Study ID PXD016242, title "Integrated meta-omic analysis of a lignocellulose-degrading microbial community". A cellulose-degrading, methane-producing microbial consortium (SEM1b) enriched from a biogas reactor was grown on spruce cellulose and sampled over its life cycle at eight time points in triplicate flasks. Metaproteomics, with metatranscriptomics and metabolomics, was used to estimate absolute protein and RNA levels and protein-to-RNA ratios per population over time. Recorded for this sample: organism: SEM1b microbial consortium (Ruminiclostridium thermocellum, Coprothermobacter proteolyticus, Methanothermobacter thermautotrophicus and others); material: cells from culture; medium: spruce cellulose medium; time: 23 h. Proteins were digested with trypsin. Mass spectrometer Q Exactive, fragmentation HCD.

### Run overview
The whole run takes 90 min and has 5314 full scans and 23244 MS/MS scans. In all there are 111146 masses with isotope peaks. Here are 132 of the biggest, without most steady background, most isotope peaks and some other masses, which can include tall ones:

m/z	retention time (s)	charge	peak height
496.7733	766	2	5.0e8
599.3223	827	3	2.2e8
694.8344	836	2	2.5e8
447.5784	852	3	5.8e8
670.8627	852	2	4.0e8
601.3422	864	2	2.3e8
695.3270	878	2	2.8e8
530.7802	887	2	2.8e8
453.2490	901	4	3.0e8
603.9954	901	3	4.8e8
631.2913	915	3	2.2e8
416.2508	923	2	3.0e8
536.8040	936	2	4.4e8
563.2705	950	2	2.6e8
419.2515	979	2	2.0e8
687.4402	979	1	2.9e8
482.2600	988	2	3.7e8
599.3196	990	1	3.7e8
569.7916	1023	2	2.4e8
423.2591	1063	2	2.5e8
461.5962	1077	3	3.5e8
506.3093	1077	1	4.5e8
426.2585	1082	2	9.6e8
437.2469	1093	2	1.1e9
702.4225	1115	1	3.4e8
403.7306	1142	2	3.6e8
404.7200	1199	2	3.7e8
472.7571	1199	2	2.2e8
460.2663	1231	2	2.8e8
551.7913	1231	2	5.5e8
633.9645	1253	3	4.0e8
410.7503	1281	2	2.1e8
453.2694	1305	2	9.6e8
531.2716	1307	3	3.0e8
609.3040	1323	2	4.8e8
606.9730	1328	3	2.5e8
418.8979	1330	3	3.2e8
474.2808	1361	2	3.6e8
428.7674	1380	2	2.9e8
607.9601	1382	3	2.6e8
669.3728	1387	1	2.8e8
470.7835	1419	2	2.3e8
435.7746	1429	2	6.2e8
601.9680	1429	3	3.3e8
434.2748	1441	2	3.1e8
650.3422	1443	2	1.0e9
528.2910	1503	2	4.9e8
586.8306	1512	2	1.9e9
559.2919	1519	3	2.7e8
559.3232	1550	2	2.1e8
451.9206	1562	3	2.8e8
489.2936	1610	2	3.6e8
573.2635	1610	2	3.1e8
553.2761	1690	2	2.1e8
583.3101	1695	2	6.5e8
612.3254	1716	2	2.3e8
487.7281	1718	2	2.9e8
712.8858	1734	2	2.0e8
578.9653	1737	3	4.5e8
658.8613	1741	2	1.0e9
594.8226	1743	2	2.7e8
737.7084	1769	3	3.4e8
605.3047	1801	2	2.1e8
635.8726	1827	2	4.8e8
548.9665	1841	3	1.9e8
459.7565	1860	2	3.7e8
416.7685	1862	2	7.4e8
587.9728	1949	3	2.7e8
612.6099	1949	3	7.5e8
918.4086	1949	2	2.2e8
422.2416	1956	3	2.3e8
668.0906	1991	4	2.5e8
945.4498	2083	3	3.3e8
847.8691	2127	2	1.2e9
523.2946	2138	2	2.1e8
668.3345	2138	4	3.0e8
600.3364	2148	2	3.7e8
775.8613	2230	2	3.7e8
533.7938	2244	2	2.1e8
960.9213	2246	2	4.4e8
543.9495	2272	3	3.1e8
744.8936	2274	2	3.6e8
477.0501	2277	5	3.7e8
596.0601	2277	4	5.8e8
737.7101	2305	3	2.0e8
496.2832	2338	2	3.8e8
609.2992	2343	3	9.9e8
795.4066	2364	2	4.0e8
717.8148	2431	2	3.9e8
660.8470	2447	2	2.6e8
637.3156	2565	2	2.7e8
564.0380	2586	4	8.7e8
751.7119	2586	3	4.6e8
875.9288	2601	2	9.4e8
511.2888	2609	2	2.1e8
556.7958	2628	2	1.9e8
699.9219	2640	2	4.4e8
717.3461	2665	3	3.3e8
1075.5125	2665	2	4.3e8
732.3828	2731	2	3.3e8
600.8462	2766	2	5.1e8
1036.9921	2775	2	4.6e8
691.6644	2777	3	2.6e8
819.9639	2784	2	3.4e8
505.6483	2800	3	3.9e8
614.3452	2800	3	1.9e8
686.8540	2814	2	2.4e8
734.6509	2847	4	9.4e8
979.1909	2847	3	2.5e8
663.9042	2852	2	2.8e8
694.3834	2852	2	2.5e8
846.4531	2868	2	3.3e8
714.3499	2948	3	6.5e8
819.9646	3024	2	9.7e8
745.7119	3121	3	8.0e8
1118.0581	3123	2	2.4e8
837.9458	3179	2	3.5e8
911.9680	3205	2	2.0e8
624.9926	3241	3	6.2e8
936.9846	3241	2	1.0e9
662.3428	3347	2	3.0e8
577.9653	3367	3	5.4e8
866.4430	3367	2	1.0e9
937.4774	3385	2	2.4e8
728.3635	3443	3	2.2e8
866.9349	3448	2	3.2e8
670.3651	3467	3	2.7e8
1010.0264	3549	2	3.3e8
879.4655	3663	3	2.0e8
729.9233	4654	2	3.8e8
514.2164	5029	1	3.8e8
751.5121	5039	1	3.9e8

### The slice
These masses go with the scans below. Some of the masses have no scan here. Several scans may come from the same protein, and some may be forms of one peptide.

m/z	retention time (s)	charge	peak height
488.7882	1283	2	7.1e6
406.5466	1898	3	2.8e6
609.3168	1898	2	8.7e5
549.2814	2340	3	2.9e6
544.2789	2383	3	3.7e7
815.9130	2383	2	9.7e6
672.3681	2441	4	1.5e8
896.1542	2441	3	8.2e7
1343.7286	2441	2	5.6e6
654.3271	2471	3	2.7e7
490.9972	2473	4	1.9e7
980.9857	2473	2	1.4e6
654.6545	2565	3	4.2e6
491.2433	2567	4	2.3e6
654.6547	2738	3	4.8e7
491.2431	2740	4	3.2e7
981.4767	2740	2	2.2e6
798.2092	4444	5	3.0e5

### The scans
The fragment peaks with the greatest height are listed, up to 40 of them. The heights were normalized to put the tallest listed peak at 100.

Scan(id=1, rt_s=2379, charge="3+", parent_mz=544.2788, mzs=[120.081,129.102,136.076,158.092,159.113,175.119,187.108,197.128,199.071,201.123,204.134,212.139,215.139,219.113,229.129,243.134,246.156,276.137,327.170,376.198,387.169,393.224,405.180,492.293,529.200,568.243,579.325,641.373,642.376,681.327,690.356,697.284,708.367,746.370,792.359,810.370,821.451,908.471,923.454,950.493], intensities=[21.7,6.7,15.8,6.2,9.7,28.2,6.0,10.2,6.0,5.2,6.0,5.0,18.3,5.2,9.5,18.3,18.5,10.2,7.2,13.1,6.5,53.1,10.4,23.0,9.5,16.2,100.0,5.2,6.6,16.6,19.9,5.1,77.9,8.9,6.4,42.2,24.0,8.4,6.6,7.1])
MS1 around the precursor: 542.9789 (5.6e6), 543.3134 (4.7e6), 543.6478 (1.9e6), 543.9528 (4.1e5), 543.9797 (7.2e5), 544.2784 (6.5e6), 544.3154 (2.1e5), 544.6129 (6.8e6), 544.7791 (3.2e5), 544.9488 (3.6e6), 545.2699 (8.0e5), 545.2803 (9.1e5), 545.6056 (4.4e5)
Fragment matches: 120.08 = imm F; 136.08 = imm Y; 158.09 = y1-NH3; 159.11 = internal SV-CO; 175.12 = y1; 187.11 = internal SV; 212.14 = b2-CH4SO; 215.14 = internal LE-CO; 219.11 = internal FA; 229.13 = y2-NH3; 243.13 = internal LE; 246.16 = y2; 276.14 = b2; 376.20 = y3-NH3; 387.17 = b3-H2O; 393.22 = y3; 405.18 = b3; 492.29 = y4; 568.24 = b4; 579.33 = y5; 681.33 = b5; 690.36 = y6-H2O; 708.37 = y6; 746.37 = b6-CH4SO; 792.36 = b6-H2O; 810.37 = b6; 821.45 = y7; 923.45 = b7; 950.49 = y8
Match: M(+15.99)KQ(+0.98)YLEIESVFAR
Assignment confidence: secure

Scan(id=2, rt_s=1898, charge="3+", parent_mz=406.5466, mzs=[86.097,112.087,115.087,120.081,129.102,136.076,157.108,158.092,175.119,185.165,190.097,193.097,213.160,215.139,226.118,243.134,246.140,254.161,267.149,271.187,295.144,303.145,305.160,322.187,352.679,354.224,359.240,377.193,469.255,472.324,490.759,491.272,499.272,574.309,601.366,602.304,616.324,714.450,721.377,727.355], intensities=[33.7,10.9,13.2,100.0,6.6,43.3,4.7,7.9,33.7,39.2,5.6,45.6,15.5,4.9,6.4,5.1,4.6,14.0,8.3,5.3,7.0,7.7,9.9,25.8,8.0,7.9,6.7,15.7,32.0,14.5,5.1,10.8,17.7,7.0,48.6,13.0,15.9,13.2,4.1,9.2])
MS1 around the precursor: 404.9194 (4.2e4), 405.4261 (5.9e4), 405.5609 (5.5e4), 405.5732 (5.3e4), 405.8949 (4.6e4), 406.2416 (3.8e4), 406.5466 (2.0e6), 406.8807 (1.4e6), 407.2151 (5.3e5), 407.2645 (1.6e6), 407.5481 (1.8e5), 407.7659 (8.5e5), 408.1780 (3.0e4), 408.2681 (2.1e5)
Fragment matches: 112.09 = imm R-NH3; 120.08 = imm F; 136.08 = imm Y; 157.11 = y1-H2O; 158.09 = y1-NH3; 175.12 = y1; 193.10 = a2; 226.12 = internal PQ; 254.16 = internal RP; 267.15 = internal FF-CO; 295.14 = internal FF; 305.16 = y2-NH3; 322.19 = y2; 377.19 = b3; 469.26 = y3; 490.76 = y7-NH3^2; 499.27 = y7^2; 574.31 = a5; 602.30 = b5; 616.32 = y4; 727.36 = y5-NH3
Match: GYRPQFFFR
Assignment confidence: secure

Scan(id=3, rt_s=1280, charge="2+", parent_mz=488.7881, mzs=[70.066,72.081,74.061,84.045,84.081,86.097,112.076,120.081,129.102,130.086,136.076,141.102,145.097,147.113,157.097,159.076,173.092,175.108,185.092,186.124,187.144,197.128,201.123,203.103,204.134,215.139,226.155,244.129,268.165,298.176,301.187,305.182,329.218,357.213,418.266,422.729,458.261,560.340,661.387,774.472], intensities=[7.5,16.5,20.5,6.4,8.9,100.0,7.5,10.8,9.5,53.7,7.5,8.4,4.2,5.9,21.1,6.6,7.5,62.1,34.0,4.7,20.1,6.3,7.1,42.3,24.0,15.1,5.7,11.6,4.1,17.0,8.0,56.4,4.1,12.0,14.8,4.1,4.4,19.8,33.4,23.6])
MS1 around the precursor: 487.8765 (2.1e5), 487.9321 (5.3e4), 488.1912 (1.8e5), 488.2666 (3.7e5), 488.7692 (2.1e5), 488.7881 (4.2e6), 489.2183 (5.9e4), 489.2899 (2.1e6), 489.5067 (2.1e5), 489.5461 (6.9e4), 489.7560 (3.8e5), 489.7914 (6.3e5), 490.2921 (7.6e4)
Fragment matches: 74.06 = a1; 84.05 = imm Q-NH3; 84.08 = imm K-NH3; 86.10 = imm L/I; 129.10 = y1-H2O; 130.09 = y1-NH3; 145.10 = internal TA-CO; 147.11 = y1; 173.09 = internal TA; 175.11 = a2; 185.09 = b2-H2O; 187.14 = internal TL-CO; 197.13 = internal TL-H2O; 203.10 = b2; 215.14 = internal TL; 298.18 = b3-H2O; 560.34 = y5; 661.39 = y6; 774.47 = y7
Match: TTLTATQLK
Assignment confidence: secure

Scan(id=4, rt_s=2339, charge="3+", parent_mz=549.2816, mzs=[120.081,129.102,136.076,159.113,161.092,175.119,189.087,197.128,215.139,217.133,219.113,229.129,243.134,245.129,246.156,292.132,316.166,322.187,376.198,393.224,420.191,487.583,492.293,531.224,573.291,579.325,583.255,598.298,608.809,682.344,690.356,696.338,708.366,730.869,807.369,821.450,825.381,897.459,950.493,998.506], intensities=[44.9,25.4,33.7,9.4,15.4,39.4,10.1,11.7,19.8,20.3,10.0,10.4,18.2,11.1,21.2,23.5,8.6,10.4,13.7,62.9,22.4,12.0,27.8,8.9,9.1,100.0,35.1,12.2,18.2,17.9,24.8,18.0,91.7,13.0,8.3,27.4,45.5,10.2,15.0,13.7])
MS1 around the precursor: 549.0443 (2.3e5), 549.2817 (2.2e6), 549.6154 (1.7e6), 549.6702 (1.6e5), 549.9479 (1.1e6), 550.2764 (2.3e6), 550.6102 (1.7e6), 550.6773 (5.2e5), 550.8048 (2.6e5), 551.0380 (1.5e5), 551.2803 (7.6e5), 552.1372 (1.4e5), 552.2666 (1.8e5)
Against scan 1, this peptide measures about 15.01 Da heavier. The peaks in common include scan 1's y1, y2, y3, y4, y5, y6, y7 and y8. Moved by the same mass: scan 1's b3 to 420.19, b4 to 583.26, b5 to 696.34, b6 to 825.38.
Fragment matches: 120.08 = imm F; 136.08 = imm Y; 175.12 = y1; 215.14 = internal LE-CO; 219.11 = internal FA; 229.13 = y2-NH3; 243.13 = internal LE; 246.16 = y2; 292.13 = b2; 376.20 = y3-NH3; 393.22 = y3; 420.19 = b3; 492.29 = y4; 579.33 = y5; 583.26 = b4; 690.36 = y6-H2O; 696.34 = b5; 708.37 = y6; 807.37 = b6-H2O; 821.45 = y7; 825.38 = b6; 950.49 = y8
Match: M(+31.99)KQYLEIESVFAR
Assignment confidence: probable

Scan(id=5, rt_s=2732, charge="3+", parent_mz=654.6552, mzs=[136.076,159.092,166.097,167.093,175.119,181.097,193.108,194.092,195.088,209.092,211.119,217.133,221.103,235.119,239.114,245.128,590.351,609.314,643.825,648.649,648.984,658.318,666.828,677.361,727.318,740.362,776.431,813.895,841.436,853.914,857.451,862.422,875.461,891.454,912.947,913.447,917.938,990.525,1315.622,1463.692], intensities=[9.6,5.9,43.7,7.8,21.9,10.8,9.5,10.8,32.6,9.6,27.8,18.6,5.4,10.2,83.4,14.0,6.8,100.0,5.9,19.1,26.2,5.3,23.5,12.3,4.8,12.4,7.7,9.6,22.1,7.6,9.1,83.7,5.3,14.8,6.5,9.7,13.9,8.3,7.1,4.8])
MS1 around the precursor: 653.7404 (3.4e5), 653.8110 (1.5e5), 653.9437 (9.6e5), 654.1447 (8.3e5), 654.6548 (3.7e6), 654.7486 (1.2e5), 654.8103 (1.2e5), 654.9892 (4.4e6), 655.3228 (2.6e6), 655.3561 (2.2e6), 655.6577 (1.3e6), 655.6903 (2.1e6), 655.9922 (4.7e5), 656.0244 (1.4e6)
Fragment matches: 136.08 = imm Y; 175.12 = y1; 211.12 = a2; 217.13 = internal PF-CO; 221.10 = b2-H2O; 239.11 = b2; 245.13 = internal PF; 609.31 = y9^2; 648.65 = precursor-H2O^3; 648.98 = precursor-NH3^3; 658.32 = y10-NH3^2; 666.83 = y10^2; 727.32 = b6-H2O; 740.36 = y11^2; 813.90 = y12^2; 841.44 = y6; 853.91 = y13-NH3^2; 862.42 = y13^2; 912.95 = y14^2; 913.45 = y14^2 iso1; 1315.62 = y10-NH3
Match: HTPFFN(+0.98)GYRPQFFFR
Assignment confidence: secure

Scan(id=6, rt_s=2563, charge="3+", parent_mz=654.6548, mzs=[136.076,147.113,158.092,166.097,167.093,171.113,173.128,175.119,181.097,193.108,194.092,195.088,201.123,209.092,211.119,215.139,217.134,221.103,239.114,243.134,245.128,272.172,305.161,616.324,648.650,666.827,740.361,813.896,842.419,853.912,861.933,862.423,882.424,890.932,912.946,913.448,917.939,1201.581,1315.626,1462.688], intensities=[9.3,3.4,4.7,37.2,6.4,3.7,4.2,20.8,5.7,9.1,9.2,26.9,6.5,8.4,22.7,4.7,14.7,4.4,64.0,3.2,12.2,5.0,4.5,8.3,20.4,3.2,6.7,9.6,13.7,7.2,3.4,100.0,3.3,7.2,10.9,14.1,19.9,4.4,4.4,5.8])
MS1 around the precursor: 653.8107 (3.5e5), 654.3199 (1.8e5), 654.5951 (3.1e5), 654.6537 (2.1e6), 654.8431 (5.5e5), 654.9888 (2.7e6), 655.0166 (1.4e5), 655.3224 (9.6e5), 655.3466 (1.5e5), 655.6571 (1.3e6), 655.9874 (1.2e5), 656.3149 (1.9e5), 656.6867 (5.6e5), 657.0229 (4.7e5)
Same precursor as scan 5, but 3 min earlier. A modification may sit on another residue here, which would move the fragments between the two sites. The peaks in common include scan 5's b2, y1, y10^2, y11^2, y12^2, y13^2 and y14^2.
Fragment matches: 136.08 = imm Y; 158.09 = y1-NH3; 175.12 = y1; 211.12 = a2; 217.13 = internal PF-CO; 221.10 = b2-H2O; 239.11 = b2; 245.13 = internal PF; 305.16 = y2-NH3; 616.32 = y4; 648.65 = precursor-H2O^3; 666.83 = y10^2; 740.36 = y11^2; 813.90 = y12^2; 842.42 = y6; 853.91 = y13-NH3^2; 862.42 = y13^2; 912.95 = y14^2; 913.45 = y14^2 iso1; 1201.58 = y9-NH3; 1315.63 = y10-NH3; 1462.69 = y11-NH3
Match: HTPFFNGYRPQ(+0.98)FFFR
Assignment confidence: probable

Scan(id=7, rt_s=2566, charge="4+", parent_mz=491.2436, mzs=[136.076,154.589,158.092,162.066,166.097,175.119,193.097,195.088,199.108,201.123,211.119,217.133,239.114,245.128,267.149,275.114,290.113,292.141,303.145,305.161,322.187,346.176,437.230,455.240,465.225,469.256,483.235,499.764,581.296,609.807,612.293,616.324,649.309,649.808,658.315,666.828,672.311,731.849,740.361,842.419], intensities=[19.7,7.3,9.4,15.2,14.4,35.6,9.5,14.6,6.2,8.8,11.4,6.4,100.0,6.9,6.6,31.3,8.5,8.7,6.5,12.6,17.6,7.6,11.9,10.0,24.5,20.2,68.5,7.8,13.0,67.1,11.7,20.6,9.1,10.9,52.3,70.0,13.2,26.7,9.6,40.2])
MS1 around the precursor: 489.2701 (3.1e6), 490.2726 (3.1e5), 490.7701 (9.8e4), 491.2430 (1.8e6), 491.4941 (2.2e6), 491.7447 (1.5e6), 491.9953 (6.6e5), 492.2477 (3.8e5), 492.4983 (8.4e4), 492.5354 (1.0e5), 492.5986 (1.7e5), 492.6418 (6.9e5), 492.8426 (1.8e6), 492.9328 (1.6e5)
The same neutral mass as scan 5, at another charge, but 3 min earlier. A modification may sit on another residue here, which would move the fragments between the two sites. The peaks in common include scan 5's b2, y1, y10^2 and y11^2.
Fragment matches: 136.08 = imm Y; 158.09 = y1-NH3; 175.12 = y1; 199.11 = internal TP; 211.12 = a2; 217.13 = internal PF-CO; 239.11 = b2; 245.13 = internal PF; 305.16 = y2-NH3; 322.19 = y2; 346.18 = internal TPF; 455.24 = a4; 465.23 = b4-H2O; 469.26 = y3; 483.24 = b4; 499.76 = y7^2; 581.30 = y8^2; 609.81 = y9^2; 612.29 = b5-H2O; 616.32 = y4; 658.32 = y10-NH3^2; 666.83 = y10^2; 731.85 = y11-NH3^2; 740.36 = y11^2; 842.42 = y6
Match: HTPFFNGYRPQ(+0.98)FFFR
Assignment confidence: secure

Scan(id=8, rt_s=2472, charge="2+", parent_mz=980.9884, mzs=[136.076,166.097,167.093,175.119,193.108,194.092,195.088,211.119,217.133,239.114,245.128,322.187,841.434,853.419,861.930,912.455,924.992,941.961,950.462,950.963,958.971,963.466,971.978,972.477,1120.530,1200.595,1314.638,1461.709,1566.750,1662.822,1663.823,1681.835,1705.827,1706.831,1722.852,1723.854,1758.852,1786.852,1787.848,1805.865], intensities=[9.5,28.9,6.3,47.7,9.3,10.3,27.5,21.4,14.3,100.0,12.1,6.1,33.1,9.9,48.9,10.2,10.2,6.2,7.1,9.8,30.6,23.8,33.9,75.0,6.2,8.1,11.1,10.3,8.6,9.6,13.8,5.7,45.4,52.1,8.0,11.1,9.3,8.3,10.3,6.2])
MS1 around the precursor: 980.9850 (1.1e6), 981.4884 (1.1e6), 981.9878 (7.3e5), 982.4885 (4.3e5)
Relative to scan 6, the neutral mass is about 0.98 Da lighter. Shared peaks include that scan's b2 and y1. Shifted by that mass, divided by the ion's charge: that scan's y6 to 841.43, y13^2 to 861.93, y14^2 to 912.46.
Fragment matches: 136.08 = imm Y; 175.12 = y1; 211.12 = a2; 217.13 = internal PF-CO; 239.11 = b2; 245.13 = internal PF; 322.19 = y2; 841.43 = y6; 853.42 = y13-NH3^2; 861.93 = y13^2; 912.46 = y14^2; 971.98 = precursor-H2O^2; 972.48 = precursor-NH3^2; 1120.53 = b9; 1200.60 = y9-NH3; 1314.64 = y10-NH3; 1461.71 = y11-NH3; 1705.83 = y13-NH3; 1706.83 = y13-NH3 iso1; 1722.85 = y13; 1723.85 = y13 iso1; 1758.85 = a14; 1786.85 = b14; 1787.85 = b14 iso1
Match: HTPFFNGYRPQFFFR
Assignment confidence: probable

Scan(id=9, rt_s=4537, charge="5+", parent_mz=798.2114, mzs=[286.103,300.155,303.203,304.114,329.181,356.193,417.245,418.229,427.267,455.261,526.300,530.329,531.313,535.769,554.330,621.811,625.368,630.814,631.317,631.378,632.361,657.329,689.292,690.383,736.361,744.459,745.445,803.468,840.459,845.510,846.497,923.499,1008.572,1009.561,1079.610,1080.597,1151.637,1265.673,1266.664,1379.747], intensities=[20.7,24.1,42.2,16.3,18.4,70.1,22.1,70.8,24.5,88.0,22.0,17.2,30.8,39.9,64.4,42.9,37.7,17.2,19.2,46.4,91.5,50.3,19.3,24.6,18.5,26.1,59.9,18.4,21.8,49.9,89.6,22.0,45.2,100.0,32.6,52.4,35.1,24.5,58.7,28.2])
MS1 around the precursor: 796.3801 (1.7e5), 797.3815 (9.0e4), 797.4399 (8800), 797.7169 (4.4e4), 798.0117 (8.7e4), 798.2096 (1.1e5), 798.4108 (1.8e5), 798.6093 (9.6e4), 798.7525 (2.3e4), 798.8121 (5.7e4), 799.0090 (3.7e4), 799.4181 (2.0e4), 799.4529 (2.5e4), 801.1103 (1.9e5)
Fragment matches: no ion series assigned
Match: not identified

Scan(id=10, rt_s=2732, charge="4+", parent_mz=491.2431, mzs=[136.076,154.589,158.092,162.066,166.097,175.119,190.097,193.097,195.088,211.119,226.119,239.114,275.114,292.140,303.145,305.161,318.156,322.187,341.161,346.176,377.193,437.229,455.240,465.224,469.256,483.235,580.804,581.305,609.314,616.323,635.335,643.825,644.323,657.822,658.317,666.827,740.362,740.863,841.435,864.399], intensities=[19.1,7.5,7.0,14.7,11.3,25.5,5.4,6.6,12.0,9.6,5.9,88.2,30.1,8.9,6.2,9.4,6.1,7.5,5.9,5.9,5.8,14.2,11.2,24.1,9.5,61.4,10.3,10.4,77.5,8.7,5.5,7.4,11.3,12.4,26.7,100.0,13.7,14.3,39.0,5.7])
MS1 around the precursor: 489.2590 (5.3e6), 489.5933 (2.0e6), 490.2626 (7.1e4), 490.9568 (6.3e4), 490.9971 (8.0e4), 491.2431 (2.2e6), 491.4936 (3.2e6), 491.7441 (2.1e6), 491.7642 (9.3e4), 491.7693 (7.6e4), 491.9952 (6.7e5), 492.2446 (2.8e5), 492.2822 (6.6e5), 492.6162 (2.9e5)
Same neutral mass as scan 5, in a different charge state and at about the same time. Shared peaks include that scan's b2, y1, y6, y9^2, y10^2 and y11^2.
Fragment matches: 136.08 = imm Y; 158.09 = y1-NH3; 175.12 = y1; 211.12 = a2; 226.12 = internal PQ; 239.11 = b2; 305.16 = y2-NH3; 318.16 = b3-H2O; 322.19 = y2; 346.18 = internal TPF; 377.19 = internal GYR; 455.24 = a4; 465.22 = b4-H2O; 469.26 = y3; 483.24 = b4; 580.80 = y8^2; 581.31 = y8^2 iso1; 609.31 = y9^2; 616.32 = y4; 658.32 = y10-NH3^2; 666.83 = y10^2; 740.36 = y11^2; 740.86 = y11^2 iso1; 841.44 = y6
Match: HTPFFN(+0.98)GYRPQFFFR
Assignment confidence: probable

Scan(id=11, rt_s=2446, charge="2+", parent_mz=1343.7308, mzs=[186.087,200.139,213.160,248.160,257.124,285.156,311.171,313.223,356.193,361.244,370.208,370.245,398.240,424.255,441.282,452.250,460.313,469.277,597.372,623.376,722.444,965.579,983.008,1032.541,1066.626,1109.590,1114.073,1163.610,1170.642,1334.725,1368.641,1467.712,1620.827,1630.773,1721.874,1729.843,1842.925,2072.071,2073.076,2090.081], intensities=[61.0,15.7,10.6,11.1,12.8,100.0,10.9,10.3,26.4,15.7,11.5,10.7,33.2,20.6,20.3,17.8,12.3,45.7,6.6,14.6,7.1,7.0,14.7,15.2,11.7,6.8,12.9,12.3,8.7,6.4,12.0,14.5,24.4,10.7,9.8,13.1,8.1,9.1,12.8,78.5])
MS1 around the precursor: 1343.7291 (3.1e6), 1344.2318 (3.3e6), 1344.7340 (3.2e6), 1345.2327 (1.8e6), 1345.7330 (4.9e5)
Fragment matches: 186.09 = b2; 200.14 = internal AK; 213.16 = internal VL; 248.16 = y2; 285.16 = b3; 313.22 = internal LAK; 361.24 = y3; 370.25 = a4; 398.24 = b4; 441.28 = a5; 452.25 = b5-NH3; 460.31 = y4; 469.28 = b5; 597.37 = b6; 623.38 = y5; 722.44 = y6; 965.58 = b10; 983.01 = b19^2; 1032.54 = b20^2; 1066.63 = b11; 1109.59 = y20^2; 1114.07 = b21^2; 1163.61 = b22^2; 1170.64 = y10; 1334.73 = precursor-H2O^2; 1620.83 = y14; 1721.87 = y15; 2072.07 = y19-H2O; 2073.08 = y19-H2O iso1; 2090.08 = y19
Match: GQVLAKPGTITPHTN(+0.98)FTAEVYVLTK
Assignment confidence: probable

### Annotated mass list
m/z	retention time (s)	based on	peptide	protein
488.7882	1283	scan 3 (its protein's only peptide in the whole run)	TTLTATQLK	P-type Zn(2+) transporter (B5Y6Z1) (rests on one peptide)
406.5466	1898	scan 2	GYRPQFFFR	tuf
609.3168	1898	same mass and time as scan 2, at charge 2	GYRPQFFFR	tuf
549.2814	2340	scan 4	M(+31.99)KQYLEIESVFAR	eno
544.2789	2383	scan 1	M(+15.99)KQ(+0.98)YLEIESVFAR	eno
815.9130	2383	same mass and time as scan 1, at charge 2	M(+15.99)KQ(+0.98)YLEIESVFAR	eno
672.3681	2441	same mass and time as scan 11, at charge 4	GQVLAKPGTITPHTN(+0.98)FTAEVYVLTK	tuf
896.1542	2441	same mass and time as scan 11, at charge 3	GQVLAKPGTITPHTN(+0.98)FTAEVYVLTK	tuf
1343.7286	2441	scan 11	GQVLAKPGTITPHTN(+0.98)FTAEVYVLTK	tuf
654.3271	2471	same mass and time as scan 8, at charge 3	HTPFFNGYRPQFFFR	tuf
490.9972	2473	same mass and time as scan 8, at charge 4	HTPFFNGYRPQFFFR	tuf
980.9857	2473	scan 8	HTPFFNGYRPQFFFR	tuf
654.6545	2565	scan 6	HTPFFNGYRPQ(+0.98)FFFR	tuf
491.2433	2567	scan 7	HTPFFNGYRPQ(+0.98)FFFR	tuf
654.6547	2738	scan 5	HTPFFN(+0.98)GYRPQFFFR	tuf
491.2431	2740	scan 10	HTPFFN(+0.98)GYRPQFFFR	tuf
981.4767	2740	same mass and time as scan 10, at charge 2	HTPFFN(+0.98)GYRPQFFFR	tuf
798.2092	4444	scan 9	no label	-

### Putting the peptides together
- Scans 2, 5, 6, 7, 8, 10 and 11: 3 peptides of Elongation factor Tu (tuf, L7VVM9, Thermoclostridium stercorarium). These scans cover residues 298-322 and 328-342 of its 402 residues.